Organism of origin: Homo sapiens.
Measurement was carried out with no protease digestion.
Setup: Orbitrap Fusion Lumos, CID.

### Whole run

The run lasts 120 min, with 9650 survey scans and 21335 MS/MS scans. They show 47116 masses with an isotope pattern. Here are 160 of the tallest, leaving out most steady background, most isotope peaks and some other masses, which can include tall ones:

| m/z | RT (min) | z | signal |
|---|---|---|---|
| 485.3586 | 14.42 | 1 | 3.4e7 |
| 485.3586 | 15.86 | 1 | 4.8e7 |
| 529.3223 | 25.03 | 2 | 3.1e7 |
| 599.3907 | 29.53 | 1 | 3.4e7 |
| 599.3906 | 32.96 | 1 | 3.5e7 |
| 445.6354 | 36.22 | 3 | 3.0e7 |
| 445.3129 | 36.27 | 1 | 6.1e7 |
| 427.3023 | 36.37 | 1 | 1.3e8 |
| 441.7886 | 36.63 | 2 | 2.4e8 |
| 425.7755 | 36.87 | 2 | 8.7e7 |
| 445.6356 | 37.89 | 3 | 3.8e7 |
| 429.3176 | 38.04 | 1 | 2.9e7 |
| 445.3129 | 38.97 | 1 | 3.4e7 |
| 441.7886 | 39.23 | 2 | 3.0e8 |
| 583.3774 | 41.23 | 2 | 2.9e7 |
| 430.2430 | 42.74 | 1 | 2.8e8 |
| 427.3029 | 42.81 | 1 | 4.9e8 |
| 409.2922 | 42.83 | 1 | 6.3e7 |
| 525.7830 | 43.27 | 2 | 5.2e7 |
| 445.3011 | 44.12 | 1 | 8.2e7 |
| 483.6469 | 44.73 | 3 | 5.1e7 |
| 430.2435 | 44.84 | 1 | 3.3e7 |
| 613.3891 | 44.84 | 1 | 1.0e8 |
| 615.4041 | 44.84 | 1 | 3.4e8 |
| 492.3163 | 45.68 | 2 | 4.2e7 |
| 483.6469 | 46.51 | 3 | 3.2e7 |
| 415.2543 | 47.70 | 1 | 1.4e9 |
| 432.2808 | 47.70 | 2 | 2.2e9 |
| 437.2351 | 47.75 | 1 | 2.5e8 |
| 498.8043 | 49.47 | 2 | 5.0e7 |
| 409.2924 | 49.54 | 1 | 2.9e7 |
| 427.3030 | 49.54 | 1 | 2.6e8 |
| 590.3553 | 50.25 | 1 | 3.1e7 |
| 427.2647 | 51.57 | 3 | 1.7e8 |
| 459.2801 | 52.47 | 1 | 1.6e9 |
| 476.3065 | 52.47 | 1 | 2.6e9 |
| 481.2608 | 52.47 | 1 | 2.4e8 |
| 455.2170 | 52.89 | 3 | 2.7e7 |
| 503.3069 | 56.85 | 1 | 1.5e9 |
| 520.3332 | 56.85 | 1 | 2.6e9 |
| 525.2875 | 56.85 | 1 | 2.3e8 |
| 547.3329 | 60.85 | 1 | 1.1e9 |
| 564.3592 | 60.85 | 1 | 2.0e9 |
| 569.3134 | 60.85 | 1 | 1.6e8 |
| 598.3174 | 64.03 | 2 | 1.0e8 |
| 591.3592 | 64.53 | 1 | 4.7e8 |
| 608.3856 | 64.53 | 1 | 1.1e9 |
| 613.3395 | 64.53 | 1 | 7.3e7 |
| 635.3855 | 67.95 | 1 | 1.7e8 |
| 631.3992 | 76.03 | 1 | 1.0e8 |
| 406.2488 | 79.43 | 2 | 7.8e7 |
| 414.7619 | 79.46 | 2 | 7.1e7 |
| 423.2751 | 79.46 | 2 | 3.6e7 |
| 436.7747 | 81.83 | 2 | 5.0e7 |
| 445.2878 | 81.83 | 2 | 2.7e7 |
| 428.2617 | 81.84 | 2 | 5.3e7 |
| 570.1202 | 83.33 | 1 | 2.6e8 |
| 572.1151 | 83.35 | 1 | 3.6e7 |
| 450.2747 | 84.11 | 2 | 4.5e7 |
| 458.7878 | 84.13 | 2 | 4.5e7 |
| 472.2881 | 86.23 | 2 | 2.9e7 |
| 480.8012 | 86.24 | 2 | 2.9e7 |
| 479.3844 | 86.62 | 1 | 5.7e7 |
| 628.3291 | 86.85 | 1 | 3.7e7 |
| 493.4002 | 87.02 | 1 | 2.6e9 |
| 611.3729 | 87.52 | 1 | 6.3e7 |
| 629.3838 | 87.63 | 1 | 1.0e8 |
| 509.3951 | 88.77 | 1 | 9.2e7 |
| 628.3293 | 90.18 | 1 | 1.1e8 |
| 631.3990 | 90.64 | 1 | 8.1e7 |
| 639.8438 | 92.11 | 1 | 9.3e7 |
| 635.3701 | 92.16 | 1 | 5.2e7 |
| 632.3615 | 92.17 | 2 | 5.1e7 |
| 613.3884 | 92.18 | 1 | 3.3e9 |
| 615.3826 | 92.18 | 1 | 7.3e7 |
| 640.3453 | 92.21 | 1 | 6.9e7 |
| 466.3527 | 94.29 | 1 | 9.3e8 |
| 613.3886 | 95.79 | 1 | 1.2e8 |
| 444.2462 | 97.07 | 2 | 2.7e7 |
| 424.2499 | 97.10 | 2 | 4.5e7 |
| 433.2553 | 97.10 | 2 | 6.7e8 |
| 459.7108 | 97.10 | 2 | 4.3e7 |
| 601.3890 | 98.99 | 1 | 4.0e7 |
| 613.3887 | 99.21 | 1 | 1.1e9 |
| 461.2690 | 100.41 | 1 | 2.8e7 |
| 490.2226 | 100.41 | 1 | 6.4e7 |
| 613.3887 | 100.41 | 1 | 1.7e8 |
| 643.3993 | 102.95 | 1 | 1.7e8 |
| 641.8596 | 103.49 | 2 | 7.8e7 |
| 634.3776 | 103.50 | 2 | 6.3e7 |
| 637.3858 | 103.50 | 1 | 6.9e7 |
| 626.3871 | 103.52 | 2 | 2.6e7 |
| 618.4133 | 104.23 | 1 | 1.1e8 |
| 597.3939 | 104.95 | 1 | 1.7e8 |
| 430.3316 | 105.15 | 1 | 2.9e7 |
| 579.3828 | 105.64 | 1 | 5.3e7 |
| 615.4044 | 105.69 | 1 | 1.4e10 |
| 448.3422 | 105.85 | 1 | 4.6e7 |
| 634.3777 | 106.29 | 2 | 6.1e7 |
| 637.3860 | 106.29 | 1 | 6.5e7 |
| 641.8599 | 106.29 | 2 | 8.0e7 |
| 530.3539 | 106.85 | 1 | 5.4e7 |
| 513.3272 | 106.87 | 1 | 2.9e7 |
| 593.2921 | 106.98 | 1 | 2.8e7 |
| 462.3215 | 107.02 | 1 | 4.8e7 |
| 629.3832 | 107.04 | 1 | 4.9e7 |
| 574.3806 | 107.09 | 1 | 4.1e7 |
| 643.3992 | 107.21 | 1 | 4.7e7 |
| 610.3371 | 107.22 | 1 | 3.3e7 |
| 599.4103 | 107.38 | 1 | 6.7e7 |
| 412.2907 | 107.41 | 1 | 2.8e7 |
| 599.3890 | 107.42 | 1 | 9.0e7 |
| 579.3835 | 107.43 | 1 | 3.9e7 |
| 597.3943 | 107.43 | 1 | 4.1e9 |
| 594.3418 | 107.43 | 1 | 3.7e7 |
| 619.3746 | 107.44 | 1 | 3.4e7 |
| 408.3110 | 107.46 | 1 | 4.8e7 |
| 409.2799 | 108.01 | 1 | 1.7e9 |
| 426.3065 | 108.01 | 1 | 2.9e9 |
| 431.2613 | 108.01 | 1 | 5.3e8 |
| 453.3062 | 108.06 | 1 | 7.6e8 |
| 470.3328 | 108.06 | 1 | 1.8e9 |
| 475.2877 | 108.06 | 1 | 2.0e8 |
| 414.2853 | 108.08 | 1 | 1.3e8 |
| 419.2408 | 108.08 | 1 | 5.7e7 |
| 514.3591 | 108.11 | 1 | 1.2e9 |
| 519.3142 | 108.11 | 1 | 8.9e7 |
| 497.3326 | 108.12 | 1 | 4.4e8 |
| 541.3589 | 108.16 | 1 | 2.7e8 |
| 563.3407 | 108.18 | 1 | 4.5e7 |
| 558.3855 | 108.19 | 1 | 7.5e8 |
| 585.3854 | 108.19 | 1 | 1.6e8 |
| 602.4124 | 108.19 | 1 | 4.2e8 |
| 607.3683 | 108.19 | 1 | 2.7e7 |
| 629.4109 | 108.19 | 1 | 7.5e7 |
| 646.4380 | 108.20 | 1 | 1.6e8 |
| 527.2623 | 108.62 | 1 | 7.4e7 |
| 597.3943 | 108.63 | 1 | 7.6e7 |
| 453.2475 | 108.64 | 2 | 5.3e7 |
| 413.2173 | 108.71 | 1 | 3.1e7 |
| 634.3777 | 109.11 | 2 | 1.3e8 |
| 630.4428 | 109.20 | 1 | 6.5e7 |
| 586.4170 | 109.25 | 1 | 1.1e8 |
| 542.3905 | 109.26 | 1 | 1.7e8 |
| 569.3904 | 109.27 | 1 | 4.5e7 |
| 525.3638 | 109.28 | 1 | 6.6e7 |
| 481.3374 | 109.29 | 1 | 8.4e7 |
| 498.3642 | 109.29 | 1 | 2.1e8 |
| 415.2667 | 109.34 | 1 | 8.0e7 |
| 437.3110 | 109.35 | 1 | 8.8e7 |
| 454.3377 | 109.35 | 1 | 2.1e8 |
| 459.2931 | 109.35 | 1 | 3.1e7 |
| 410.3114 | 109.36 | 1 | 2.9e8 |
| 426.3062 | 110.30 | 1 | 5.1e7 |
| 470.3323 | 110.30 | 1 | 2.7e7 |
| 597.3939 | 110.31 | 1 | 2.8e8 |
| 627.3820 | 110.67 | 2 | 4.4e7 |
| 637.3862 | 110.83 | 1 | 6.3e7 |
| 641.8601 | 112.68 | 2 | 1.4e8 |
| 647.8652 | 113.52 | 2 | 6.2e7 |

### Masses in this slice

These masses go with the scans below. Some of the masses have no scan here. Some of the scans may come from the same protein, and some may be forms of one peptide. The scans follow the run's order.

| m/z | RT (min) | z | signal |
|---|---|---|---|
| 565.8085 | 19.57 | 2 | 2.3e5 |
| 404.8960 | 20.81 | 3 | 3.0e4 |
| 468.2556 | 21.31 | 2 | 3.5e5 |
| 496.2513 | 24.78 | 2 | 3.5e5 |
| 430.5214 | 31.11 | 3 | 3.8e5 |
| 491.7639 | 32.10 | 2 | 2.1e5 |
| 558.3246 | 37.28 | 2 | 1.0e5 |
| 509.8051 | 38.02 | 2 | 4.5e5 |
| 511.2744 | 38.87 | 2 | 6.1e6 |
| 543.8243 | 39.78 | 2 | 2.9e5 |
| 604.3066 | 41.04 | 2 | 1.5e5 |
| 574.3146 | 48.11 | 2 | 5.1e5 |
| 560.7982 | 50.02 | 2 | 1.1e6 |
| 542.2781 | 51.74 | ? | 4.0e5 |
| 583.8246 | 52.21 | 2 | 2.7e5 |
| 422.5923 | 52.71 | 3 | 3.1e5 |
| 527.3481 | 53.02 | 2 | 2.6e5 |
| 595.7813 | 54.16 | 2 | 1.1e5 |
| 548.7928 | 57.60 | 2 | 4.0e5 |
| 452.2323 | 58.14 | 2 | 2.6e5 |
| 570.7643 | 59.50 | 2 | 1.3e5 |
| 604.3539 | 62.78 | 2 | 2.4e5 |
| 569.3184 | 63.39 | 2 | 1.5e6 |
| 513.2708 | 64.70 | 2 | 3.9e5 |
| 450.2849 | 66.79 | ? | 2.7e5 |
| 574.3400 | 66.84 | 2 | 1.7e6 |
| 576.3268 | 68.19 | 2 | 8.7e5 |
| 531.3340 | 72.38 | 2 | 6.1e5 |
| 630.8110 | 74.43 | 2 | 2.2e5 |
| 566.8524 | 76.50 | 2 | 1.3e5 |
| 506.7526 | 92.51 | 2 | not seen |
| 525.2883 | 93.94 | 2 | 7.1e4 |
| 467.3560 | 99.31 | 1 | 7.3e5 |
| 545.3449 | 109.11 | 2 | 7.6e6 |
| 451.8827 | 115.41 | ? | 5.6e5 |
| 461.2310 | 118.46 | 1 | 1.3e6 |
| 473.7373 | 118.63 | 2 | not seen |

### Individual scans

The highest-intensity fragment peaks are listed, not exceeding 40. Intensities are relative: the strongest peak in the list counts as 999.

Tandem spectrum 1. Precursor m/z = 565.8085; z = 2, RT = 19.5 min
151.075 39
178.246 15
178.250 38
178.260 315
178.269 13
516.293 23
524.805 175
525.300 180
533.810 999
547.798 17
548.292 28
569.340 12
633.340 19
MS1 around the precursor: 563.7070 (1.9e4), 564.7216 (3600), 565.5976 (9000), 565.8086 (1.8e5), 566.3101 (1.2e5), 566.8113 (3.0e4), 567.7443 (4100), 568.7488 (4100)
Suggested sequence: QVNRPLTM[Oxidation]R, 60%
Peak labels: precursor-CH4SO++ 533.810, y5-CH4SO 569.340, y5 633.340

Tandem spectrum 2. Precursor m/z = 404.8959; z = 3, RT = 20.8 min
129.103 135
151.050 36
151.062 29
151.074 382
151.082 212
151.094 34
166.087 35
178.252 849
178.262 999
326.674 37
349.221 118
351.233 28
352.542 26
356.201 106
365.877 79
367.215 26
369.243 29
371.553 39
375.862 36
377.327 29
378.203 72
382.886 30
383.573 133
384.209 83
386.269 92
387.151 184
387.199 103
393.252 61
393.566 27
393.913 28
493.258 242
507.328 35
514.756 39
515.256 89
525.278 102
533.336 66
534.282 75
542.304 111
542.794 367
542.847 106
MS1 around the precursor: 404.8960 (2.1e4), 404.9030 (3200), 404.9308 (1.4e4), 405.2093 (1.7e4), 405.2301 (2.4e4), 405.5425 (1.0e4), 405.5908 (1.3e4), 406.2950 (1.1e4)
Suggested sequence: none found

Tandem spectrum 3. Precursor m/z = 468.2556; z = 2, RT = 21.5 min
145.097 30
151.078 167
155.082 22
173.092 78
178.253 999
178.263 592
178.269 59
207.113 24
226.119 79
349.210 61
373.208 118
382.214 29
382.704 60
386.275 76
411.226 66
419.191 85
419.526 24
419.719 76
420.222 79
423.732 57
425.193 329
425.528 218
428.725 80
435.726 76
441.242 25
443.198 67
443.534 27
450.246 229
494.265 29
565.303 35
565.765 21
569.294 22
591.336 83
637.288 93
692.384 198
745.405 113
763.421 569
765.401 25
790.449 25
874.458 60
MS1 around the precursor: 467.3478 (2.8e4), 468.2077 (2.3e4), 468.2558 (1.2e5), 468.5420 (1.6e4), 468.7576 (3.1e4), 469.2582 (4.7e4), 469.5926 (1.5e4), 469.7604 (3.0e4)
Suggested sequence: ATATELTTK, 99%
Peak labels: a2 145.097, b2-H2O 155.082, b2 173.092, b3-H2O 226.119, y3 349.210, y7-H2O++ 373.208, y7++ 382.214, y8-H2O++ 423.732, b6-H2O 569.294, y5 591.336, y6 692.384, y7-H2O 745.405, y7 763.421

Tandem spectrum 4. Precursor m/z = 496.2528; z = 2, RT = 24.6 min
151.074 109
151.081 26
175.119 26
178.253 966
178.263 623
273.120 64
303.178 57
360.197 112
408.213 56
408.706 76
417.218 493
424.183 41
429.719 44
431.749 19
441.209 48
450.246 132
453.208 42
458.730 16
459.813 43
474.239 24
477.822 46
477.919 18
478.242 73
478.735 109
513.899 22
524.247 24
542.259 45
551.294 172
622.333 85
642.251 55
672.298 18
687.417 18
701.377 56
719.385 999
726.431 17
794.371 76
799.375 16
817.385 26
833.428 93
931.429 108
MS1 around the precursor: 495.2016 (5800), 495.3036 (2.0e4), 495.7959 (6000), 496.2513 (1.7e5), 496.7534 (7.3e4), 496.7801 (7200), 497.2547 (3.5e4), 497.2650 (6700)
Suggested sequence: ASNPATFQR, 99%
Peak labels: y1 175.119, b3 273.120, y2 303.178, y6++ 360.197, y7-H2O++ 408.213, y7-NH3++ 408.706, y7++ 417.218, b5-NH3 424.183, b5 441.209, y3 450.246, b6-H2O 524.247, b6 542.259, y4 551.294, y5 622.333, b7-NH3 672.298, y6-H2O 701.377, y6 719.385, b8-H2O 799.375, b8 817.385, y7 833.428

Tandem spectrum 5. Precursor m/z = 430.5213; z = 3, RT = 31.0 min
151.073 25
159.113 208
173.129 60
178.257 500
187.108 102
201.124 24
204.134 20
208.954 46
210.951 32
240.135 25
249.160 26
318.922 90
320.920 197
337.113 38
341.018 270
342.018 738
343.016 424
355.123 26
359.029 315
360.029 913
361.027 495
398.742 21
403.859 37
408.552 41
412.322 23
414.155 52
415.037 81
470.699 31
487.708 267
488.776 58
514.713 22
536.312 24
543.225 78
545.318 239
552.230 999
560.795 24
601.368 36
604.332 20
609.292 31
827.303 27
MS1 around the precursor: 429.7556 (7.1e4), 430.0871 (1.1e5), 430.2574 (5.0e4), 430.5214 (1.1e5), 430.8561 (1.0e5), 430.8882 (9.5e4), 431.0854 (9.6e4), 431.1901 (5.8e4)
Suggested sequence: VSYEM[Oxidation]YQWPA, 60%
Peak labels: a2 159.113, b2 187.108

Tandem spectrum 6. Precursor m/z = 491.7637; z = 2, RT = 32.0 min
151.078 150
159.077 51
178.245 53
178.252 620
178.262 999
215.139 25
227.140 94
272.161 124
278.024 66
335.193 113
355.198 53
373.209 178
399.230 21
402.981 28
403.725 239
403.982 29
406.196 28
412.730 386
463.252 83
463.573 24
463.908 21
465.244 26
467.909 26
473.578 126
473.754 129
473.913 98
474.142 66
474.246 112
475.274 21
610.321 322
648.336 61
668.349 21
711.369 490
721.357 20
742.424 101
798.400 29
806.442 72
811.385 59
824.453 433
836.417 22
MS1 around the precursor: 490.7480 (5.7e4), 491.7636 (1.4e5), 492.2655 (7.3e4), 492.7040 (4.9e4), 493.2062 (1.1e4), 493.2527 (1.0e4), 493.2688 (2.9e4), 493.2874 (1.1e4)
Suggested sequence: unidentified

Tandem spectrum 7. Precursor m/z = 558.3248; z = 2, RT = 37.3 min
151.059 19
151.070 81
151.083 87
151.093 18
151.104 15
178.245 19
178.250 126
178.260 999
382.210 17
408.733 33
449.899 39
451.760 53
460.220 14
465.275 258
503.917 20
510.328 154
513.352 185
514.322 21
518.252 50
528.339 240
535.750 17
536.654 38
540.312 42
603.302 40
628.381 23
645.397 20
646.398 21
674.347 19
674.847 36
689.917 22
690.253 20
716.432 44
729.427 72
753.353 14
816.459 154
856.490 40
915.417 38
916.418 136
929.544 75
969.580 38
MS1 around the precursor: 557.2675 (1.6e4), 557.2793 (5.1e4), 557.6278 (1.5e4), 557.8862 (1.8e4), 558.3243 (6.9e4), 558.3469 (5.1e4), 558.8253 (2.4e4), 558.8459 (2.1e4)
Suggested sequence: SVISTDPLKR, 99%
Peak labels: y7++ 408.733, y8++ 465.275, y4 513.352, b6 603.302, y5 628.381, y6 729.427, y7 816.459, y8 929.544

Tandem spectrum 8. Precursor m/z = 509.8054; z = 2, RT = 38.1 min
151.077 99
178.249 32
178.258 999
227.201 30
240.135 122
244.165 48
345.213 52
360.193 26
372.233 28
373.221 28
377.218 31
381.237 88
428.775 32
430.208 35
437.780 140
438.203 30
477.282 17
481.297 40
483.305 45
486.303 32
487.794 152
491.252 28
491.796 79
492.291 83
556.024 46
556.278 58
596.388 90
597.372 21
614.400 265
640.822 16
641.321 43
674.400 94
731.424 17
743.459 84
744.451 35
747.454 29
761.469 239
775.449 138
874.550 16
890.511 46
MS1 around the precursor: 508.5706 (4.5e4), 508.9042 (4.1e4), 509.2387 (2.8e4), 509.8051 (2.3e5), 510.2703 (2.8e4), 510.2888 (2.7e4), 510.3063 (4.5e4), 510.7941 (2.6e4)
Suggested sequence: GSLFLRTPK, 99%
Peak labels: b3-H2O 240.135, y2 244.165, y3 345.213, y6-H2O++ 372.233, y6++ 381.237, y7-H2O++ 428.775, y7++ 437.780, y8++ 481.297, y4-H2O 483.305, y5-H2O 596.388, y5-NH3 597.372, y5 614.400, b6 674.400, y6-H2O 743.459, a7 747.454, y6 761.469, b7 775.449, y7 874.550

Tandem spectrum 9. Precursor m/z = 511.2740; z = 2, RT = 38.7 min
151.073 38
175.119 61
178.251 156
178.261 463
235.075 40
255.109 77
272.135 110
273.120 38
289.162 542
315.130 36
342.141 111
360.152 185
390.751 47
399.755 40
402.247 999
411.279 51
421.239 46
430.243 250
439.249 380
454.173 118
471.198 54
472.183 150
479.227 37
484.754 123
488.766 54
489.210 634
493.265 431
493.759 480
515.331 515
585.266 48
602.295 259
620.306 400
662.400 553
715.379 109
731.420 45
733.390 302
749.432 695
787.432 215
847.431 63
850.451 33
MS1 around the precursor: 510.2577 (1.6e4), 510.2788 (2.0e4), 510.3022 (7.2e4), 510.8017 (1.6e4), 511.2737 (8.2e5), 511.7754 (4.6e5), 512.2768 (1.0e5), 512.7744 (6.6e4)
Suggested sequence: no confident match

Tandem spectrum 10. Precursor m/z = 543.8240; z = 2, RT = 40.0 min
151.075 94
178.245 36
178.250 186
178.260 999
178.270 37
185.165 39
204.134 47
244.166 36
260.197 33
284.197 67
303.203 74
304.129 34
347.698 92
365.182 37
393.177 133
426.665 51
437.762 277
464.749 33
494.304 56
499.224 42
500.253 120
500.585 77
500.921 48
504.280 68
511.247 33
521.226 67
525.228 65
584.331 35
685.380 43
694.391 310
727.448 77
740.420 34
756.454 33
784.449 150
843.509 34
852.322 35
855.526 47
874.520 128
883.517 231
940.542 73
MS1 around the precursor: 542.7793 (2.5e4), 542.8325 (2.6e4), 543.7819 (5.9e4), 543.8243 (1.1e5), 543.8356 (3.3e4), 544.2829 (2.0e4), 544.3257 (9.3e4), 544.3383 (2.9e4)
Suggested sequence: RLWQTVVGK, 99%
Peak labels: y2 204.134, y3 303.203, b4 584.331, b5 685.380, a6 756.454, b6 784.449, a7 855.526, b7 883.517, b8 940.542

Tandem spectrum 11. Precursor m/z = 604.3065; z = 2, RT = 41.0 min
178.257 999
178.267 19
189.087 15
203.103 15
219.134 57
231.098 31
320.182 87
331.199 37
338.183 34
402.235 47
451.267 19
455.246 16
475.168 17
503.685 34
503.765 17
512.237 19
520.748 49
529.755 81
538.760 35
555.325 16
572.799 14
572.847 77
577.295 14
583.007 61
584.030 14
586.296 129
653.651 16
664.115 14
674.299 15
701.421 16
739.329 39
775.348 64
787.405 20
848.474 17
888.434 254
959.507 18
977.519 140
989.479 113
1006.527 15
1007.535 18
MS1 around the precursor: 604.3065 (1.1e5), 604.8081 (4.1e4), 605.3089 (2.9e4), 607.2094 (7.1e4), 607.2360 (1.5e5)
Suggested sequence: TEEDKATITSL, 99%
Peak labels: a2 203.103, y2 219.134, b2 231.098, y3 320.182, b4 475.168, b10-H2O++ 529.755, b10++ 538.760, b6 674.299, b7 775.348, y8 848.474, b8 888.434, y9-H2O 959.507, y9 977.519, b9 989.479

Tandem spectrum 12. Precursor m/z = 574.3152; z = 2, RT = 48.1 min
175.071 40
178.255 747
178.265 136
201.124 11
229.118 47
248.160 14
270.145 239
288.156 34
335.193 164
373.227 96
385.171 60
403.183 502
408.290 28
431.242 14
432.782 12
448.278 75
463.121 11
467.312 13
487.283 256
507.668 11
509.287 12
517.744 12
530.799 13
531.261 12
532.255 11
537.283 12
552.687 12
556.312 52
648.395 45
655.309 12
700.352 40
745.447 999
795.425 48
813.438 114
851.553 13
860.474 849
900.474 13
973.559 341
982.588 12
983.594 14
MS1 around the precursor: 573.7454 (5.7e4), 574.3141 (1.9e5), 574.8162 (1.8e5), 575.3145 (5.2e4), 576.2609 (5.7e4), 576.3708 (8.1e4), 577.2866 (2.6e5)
Suggested sequence: SSIDPSLLSTK, 99%
Peak labels: b2 175.071, int(SI) 201.124, int(ID) 229.118, y2 248.160, b3-H2O 270.145, b3 288.156, y3 335.193, y7++ 373.227, b4-H2O 385.171, b4 403.183, y4 448.278, y9++ 487.283, y10++ 530.799, y6 648.395, b7 700.352, y7 745.447, b8-H2O 795.425, b8 813.438, y8 860.474, b9 900.474, y9 973.559

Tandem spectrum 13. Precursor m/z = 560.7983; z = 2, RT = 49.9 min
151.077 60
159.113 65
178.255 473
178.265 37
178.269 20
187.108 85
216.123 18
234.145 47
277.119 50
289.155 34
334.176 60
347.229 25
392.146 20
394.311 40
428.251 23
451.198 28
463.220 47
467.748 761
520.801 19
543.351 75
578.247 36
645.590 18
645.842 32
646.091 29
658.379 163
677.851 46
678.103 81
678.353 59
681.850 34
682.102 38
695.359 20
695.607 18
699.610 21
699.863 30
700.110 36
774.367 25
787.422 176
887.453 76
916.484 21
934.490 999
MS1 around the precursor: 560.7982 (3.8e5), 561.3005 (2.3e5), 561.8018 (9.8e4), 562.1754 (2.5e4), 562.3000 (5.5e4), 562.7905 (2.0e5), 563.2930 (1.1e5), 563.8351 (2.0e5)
Suggested sequence: SVFEDPVISK, 99%
Peak labels: a2 159.113, b2 187.108, y2 234.145, int(FE) 277.119, b3 334.176, y3 347.229, int(FED) 392.146, b4 463.220, y8++ 467.748, y5 543.351, b5 578.247, y6 658.379, b7 774.367, y7 787.422, b8 887.453, y8-H2O 916.484, y8 934.490

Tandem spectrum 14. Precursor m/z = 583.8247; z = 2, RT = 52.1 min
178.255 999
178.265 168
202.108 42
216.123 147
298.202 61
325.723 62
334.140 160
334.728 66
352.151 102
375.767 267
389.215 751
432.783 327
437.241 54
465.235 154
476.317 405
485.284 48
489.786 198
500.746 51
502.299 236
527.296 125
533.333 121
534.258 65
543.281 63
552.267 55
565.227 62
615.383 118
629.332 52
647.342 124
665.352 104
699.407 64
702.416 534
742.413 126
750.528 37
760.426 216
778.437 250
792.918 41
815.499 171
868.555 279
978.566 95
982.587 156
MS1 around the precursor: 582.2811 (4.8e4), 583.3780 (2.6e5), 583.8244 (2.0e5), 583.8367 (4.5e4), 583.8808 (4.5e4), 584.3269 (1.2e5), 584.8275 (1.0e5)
Suggested sequence: STYISILNQK, 99%
Peak labels: b3-H2O 334.140, b3 352.151, y3 389.215, a4 437.241, b4 465.235, y8++ 489.786, y4 502.299, b5-H2O 534.258, b5 552.267, y5 615.383, b6-H2O 647.342, b6 665.352, y6 702.416, b7-H2O 760.426, b7 778.437, y7 815.499, y8 978.566

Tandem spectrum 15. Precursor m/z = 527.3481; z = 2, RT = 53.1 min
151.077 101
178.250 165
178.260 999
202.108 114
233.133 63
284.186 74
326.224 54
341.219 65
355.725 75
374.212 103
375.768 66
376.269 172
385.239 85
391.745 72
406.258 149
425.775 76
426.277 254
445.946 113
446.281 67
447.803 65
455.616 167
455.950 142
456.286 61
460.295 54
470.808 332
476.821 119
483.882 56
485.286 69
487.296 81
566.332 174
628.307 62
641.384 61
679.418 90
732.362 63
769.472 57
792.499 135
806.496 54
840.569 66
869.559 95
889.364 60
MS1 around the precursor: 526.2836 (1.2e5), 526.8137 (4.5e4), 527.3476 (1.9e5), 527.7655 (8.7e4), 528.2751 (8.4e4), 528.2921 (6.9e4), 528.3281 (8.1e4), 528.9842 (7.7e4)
Suggested sequence: GRIVQVLRL, 30%; alternatively KRKRRPRG, 25%
Peak labels, assuming the first: y6-NH3++ 355.725, b4 426.277, y7 840.569

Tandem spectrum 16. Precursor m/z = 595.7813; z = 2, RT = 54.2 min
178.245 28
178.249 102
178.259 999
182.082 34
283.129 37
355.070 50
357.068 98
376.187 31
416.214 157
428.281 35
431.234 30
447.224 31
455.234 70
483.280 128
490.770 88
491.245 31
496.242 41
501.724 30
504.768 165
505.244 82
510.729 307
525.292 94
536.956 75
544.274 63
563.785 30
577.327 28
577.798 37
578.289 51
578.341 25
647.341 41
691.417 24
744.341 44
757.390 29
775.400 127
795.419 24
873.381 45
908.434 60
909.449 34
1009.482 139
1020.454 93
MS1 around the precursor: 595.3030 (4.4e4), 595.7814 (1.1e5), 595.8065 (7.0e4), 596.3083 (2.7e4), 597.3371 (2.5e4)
Suggested sequence: AVFEKM[Oxidation]WTY, 98%
Peak labels: y1 182.082, y2 283.129, int(VFE) 376.187, b4 447.224, b8-H2O++ 496.242, y7-H2O++ 501.724, b8++ 505.244, y7++ 510.729, precursor-CH4SO++ 563.785, y5 744.341, y6 873.381, b7 908.434, b8 1009.482, y7 1020.454

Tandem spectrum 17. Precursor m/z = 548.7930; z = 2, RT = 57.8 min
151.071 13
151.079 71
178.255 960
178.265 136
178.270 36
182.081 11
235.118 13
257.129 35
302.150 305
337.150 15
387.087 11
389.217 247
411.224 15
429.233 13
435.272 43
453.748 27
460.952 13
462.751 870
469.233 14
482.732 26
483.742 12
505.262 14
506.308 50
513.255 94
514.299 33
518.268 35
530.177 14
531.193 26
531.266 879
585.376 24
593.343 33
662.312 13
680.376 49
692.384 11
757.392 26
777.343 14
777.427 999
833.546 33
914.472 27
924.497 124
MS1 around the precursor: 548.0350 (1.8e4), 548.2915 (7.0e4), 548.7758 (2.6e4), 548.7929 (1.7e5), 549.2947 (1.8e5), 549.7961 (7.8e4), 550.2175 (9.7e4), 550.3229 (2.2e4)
Suggested sequence: ATFPSSAFLR, 99%
Peak labels: b3-H2O 302.150, y7++ 389.217, y3 435.272, y8-H2O++ 453.748, y8++ 462.751, y4 506.308, y5 593.343, b7 662.312, y6 680.376, y7 777.427, y8 924.497

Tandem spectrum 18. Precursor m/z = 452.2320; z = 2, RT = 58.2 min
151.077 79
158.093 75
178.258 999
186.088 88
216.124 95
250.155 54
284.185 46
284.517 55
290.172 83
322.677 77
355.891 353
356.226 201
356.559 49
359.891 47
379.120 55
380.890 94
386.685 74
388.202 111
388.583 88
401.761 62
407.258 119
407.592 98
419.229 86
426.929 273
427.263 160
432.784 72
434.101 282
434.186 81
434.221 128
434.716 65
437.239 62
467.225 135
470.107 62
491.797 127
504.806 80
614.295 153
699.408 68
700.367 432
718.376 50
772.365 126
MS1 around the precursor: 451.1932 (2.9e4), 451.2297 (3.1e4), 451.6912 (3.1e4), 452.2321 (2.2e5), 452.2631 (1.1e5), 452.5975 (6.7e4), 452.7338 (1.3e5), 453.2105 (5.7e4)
Suggested sequence: NAPPSFGTL, 99%
Peak labels: a2 158.093, b2 186.088, y3 290.172, y4-H2O 419.229, y4 437.239, b5 467.225, b6 614.295, y7-H2O 700.367, y7 718.376, b8 772.365

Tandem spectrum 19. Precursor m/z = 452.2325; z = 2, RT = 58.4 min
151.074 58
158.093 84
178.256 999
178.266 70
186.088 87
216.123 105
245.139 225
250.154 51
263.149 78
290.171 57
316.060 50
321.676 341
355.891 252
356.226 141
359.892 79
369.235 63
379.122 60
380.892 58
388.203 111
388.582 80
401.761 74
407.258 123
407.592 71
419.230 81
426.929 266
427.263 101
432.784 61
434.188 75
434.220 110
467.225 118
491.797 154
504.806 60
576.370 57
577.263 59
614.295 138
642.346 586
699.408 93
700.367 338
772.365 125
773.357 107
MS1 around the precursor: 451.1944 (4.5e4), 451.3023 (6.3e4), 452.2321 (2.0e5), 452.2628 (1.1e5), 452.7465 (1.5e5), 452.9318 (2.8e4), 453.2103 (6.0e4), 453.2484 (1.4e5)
The same precursor as scan 18 and at about the same time. Recurring here: scan 18's b2, b5, b6, b8 and y3.
Suggested sequence: NAPPSFGTL, 99%
Peak labels: a2 158.093, b2 186.088, y3 290.171, y4-H2O 419.230, b5 467.225, b6 614.295, y7-H2O 700.367, b8 772.365

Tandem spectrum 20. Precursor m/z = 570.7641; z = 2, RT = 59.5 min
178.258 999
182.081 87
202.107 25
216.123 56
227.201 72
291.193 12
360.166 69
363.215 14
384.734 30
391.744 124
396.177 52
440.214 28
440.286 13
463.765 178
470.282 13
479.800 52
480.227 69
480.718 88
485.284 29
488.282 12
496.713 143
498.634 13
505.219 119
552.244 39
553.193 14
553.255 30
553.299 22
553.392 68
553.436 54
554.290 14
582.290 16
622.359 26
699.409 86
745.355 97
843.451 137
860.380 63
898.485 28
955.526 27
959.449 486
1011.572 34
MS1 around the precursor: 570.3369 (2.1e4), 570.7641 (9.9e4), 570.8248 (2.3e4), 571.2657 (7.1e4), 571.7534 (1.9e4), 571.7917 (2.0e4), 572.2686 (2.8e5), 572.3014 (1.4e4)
Suggested sequence: NPQELYDVY, 95%
Peak labels: y1 182.081, y3 396.177, a5 554.290, b5 582.290, b6 745.355, b7 860.380, b8 959.449

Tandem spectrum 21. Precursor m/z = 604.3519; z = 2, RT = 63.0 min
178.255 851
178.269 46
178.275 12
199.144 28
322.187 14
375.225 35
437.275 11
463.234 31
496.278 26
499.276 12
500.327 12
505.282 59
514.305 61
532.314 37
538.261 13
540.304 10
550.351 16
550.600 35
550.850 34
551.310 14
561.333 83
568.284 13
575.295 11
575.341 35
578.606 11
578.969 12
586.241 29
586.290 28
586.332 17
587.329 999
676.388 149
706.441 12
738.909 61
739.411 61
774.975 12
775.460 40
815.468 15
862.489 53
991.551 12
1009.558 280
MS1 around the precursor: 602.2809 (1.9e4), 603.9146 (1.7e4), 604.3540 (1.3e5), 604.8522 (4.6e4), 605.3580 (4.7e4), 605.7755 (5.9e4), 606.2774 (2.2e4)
Suggested sequence: VVFSVTTVDLK, 99%
Peak labels: b2 199.144, y3 375.225, y9-H2O++ 496.278, y9++ 505.282, b5-H2O 514.305, b5 532.314, y5 575.341, y6 676.388, y7 775.460, b8-H2O 815.468, y8 862.489, y9-H2O 991.551, y9 1009.558

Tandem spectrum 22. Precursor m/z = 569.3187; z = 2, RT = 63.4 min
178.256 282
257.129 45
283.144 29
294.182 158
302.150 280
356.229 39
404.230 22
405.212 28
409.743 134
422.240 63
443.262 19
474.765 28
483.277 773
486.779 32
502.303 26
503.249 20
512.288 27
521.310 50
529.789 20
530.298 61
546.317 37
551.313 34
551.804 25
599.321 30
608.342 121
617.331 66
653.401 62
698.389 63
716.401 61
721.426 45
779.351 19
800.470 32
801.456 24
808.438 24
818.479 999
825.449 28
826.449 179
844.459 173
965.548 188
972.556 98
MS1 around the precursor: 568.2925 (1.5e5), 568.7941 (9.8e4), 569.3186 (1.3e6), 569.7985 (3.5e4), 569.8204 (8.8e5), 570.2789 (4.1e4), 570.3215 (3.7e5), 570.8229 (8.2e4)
Suggested sequence: ATFPLSVQKF, 99%
Peak labels: y2 294.182, b3-H2O 302.150, int(VQK) 356.229, y3-H2O 404.230, y3-NH3 405.212, y7++ 409.743, y3 422.240, int(SVQK) 443.262, y8-NH3++ 474.765, y8++ 483.277, b9++ 486.779, a5 502.303, b5-H2O 512.288, y4 521.310, b5 530.298, b6-H2O 599.321, y5 608.342, b6 617.331, int(PLSVQK) 653.401, b7-H2O 698.389, b7 716.401, y6 721.426, y7-H2O 800.470, y7-NH3 801.456, y7 818.479, b8-H2O 826.449, b8 844.459, y8 965.548, b9 972.556

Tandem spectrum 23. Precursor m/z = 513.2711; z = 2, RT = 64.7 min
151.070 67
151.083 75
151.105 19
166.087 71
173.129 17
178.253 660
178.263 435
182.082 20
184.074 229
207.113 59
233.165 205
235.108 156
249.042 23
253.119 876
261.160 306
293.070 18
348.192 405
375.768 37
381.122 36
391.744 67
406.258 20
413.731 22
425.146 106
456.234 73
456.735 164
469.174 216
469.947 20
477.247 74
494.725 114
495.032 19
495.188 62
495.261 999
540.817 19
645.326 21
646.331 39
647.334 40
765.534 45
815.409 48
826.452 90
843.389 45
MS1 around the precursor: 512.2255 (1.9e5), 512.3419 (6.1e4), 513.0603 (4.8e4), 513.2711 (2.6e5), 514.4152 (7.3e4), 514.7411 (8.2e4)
Suggested sequence: not identified

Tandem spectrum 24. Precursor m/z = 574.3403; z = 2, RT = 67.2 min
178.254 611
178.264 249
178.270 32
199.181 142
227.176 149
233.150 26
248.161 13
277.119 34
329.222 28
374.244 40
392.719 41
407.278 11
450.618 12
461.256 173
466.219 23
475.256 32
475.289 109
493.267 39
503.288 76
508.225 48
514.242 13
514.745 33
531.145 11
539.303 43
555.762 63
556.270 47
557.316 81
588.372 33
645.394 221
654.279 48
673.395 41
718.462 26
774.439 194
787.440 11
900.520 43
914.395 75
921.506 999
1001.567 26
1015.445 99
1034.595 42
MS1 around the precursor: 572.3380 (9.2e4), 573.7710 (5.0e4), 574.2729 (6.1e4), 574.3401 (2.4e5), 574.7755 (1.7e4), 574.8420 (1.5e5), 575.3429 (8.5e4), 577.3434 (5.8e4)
Suggested sequence: ILFEGLNITK, 99%
Peak labels: a2 199.181, b2 227.176, y2 248.161, int(FE) 277.119, b3 374.244, y8++ 461.256, y4 475.289, b4 503.288, y5 588.372, y6 645.394, b6 673.395, y7 774.439, b7 787.440, b8 900.520, y8 921.506, b9 1001.567, y9 1034.595

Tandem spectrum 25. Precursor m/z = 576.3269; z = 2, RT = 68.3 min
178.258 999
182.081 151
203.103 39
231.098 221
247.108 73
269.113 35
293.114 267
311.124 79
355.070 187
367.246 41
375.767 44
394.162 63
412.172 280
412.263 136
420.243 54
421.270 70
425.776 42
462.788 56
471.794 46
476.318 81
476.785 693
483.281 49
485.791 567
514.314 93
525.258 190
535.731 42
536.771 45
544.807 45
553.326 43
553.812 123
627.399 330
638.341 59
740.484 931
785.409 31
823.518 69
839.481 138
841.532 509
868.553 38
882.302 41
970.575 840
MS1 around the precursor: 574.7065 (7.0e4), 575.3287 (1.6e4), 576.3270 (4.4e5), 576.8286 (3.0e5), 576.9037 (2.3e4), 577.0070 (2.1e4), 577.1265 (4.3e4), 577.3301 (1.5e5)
Suggested sequence: RPIFIITEY, 99%
Peak labels: y1 182.081, int(TE-CO) 203.103, int(TE) 231.098, y2-H2O 293.114, y2 311.124, b3 367.246, y3-H2O 394.162, y3 412.172, b7-H2O++ 412.263, b7++ 421.270, b8-H2O++ 476.785, b8++ 485.791, b4 514.314, y4 525.258, b5 627.399, y5 638.341, b6 740.484, y6 785.409, b7-H2O 823.518, b7 841.532, b8 970.575

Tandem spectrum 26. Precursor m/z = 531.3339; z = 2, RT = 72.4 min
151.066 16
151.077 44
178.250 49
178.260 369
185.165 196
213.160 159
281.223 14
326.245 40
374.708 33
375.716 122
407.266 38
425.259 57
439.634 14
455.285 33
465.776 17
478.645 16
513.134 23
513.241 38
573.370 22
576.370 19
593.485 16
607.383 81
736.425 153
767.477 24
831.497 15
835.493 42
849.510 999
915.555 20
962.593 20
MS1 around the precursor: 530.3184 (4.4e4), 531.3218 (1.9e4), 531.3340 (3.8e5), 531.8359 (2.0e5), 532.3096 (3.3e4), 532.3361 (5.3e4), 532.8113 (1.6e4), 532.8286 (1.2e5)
Suggested sequence: VILESIFLK, 99%
Peak labels: a2 185.165, b2 213.160, b3 326.245, y3 407.266, y7++ 425.259, b4 455.285, y5 607.383, y6 736.425, y7-H2O 831.497, y7 849.510, b8 915.555, y8 962.593

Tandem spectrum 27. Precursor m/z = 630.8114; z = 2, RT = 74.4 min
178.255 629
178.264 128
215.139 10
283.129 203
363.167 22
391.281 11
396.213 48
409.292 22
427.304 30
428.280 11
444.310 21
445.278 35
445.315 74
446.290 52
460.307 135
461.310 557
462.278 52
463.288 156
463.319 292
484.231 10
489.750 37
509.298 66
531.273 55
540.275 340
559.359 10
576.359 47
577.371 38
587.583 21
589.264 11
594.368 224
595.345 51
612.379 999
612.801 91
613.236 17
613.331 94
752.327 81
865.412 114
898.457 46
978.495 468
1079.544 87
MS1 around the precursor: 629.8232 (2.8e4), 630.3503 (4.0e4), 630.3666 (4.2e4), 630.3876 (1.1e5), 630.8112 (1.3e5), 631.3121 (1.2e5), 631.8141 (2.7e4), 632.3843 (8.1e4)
Suggested sequence: QAYPEYLITY, 99%
Peak labels: y2 283.129, b3 363.167, y3 396.213, y4 509.298, b5 589.264, b6 752.327, b7 865.412, y7 898.457, b8 978.495, b9 1079.544

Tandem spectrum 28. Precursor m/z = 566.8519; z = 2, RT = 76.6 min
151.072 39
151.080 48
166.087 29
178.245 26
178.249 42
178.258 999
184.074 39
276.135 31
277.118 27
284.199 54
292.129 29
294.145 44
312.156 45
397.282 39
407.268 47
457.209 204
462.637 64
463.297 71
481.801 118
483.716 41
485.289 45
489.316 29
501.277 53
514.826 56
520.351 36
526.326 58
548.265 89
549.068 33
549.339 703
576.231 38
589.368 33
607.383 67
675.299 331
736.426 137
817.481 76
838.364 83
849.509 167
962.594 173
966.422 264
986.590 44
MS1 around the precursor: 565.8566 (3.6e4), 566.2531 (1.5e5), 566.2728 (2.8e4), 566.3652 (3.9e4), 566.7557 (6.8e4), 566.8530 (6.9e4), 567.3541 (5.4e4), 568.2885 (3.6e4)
Against scan 26, this peptide measures about 71.04 Da heavier. Recurring here: scan 26's y3, y5, y6, y7 and y8. Moved by the same mass: that scan's b2 to 284.199 (b3 here), b3 to 397.282 (b4 here), b4 to 526.326 (b5 here), b8 to 986.590 (b9 here).
Suggested sequence: AVILESIFLK, 99%
Peak labels: b3 284.199, b4 397.282, y3 407.268, y8++ 481.801, y4 520.351, b5 526.326, y5-H2O 589.368, y5 607.383, y6 736.426, y7 849.509, y8 962.594, b9 986.590
Likely interfering peptide: SPEDFVYQF, 2+, precursor 566.25. Ions: y1 166.087, y2 294.145, y3 457.209, b5 576.231, b6 675.299, b7 838.364, b8 966.422

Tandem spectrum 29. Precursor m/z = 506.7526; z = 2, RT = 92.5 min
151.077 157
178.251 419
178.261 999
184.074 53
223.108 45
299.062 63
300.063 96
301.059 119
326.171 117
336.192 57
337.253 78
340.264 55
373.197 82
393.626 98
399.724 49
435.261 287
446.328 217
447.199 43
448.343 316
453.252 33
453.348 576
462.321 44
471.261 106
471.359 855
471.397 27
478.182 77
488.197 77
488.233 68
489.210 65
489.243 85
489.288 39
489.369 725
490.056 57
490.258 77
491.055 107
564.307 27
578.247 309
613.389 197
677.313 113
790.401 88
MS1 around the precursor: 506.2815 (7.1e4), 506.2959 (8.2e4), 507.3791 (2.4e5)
Suggested sequence: DGYLEVIGF, 65%; alternatively DGYIEVIGF, 20%
Peak labels, assuming the first: y2 223.108, y3 336.192, y4 435.261, y5 564.307, b5 578.247, b6 677.313, b7 790.401

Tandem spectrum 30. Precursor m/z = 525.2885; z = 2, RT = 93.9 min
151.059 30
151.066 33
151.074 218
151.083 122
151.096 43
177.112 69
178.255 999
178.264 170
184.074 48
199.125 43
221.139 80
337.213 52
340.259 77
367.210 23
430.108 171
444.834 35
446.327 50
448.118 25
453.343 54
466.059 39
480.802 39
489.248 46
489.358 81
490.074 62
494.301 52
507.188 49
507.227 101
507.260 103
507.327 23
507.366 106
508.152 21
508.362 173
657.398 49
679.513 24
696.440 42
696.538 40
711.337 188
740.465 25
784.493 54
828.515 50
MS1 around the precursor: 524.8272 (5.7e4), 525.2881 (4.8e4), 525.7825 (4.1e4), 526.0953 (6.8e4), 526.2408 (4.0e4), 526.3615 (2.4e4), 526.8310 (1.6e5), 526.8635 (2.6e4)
Suggested sequence: no peptide assigned

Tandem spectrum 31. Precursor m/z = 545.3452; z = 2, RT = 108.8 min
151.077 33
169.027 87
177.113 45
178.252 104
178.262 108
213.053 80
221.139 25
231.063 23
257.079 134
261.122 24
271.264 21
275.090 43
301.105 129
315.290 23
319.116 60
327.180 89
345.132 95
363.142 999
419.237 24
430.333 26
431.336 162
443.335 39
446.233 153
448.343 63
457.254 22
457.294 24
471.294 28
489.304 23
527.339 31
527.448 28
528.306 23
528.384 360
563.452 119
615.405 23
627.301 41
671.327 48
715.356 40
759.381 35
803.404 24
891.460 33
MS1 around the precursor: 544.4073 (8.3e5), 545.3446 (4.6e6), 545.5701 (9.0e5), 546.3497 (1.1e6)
Suggested sequence: unassigned

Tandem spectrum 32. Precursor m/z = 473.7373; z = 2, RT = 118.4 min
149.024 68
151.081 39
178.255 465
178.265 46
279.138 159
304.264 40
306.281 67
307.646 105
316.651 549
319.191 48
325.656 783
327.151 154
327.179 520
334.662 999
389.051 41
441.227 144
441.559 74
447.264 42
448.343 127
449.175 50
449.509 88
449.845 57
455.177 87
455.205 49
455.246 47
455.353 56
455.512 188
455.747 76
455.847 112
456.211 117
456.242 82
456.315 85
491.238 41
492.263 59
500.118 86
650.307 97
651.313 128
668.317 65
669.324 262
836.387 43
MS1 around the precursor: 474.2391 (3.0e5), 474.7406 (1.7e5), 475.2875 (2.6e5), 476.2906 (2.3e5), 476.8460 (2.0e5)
Suggested sequence: no reliable match

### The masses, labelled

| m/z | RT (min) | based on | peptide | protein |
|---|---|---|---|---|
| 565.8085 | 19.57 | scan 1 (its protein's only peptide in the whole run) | QVNRPLTM[Oxidation]R (uncertain) | GATA1, if the peptide is right (rests on one peptide) |
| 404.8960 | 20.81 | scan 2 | unlabelled | - |
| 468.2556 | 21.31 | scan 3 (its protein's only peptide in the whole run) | ATATELTTK | MKRN4P (or a close relative) (rests on one peptide) |
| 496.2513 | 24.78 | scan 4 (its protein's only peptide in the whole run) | ASNPATFQR | DERPC (rests on one peptide) |
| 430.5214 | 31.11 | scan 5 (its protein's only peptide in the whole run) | VSYEM[Oxidation]YQWPA (uncertain) | B3GNT5, if the peptide is right (rests on one peptide) |
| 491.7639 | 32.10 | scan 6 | unlabelled | - |
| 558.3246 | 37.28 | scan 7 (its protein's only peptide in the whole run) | SVISTDPLKR | FANCA (rests on one peptide) |
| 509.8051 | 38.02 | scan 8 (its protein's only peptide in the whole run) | GSLFLRTPK | LDHA (rests on one peptide) |
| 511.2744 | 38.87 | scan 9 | unlabelled | - |
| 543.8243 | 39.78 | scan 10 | RLWQTVVGK | STRAP |
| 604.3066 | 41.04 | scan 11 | TEEDKATITSL | HBG2 (or a close relative) |
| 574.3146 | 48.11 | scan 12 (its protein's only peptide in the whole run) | SSIDPSLLSTK | NAV1 (rests on one peptide) |
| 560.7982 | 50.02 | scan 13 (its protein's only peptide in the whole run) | SVFEDPVISK | MRPS7 (rests on one peptide) |
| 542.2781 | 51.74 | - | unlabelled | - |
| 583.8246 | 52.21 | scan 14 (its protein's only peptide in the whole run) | STYISILNQK | DMXL2 (rests on one peptide) |
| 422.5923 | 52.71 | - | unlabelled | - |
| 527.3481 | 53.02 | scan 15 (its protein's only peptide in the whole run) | GRIVQVLRL (only a guess) | KCNV1, if the peptide is right (rests on one peptide) |
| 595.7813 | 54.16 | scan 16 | AVFEKM[Oxidation]WTY | GRIA1 |
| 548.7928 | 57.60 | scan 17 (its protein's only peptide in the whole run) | ATFPSSAFLR | DCTN1 (rests on one peptide) |
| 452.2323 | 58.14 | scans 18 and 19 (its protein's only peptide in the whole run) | NAPPSFGTL | TP53BP2 (rests on one peptide) |
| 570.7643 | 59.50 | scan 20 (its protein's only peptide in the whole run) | NPQELYDVY | NCAN (rests on one peptide) |
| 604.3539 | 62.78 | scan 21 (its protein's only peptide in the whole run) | VVFSVTTVDLK | CLIC4 (rests on one peptide) |
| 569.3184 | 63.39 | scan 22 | ATFPLSVQKF | DDX6 |
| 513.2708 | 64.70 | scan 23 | unlabelled | - |
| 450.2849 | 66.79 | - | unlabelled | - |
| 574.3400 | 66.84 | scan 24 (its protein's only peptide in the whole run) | ILFEGLNITK | SPINK8 (rests on one peptide) |
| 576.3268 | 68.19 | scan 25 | RPIFIITEY | BTK |
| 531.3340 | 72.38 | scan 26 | VILESIFLK | BTK |
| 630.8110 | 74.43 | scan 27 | QAYPEYLITY | TNKS2 (or a close relative) |
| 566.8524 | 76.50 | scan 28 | AVILESIFLK | BTK |
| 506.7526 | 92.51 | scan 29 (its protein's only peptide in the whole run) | DGYLEVIGF (I or L uncertain) | DGKZ (or a close relative) (rests on one peptide) |
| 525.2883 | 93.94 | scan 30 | unlabelled | - |
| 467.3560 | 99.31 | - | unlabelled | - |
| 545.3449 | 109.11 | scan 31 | unlabelled | - |
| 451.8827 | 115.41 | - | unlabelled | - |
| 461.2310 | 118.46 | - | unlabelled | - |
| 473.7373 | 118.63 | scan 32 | unlabelled | - |

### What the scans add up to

- Scans 25, 26 and 28: 3 peptides of Tyrosine-protein kinase BTK (BTK, Q06187). These scans cover residues 3-12 and 468-476 of its 659 residues.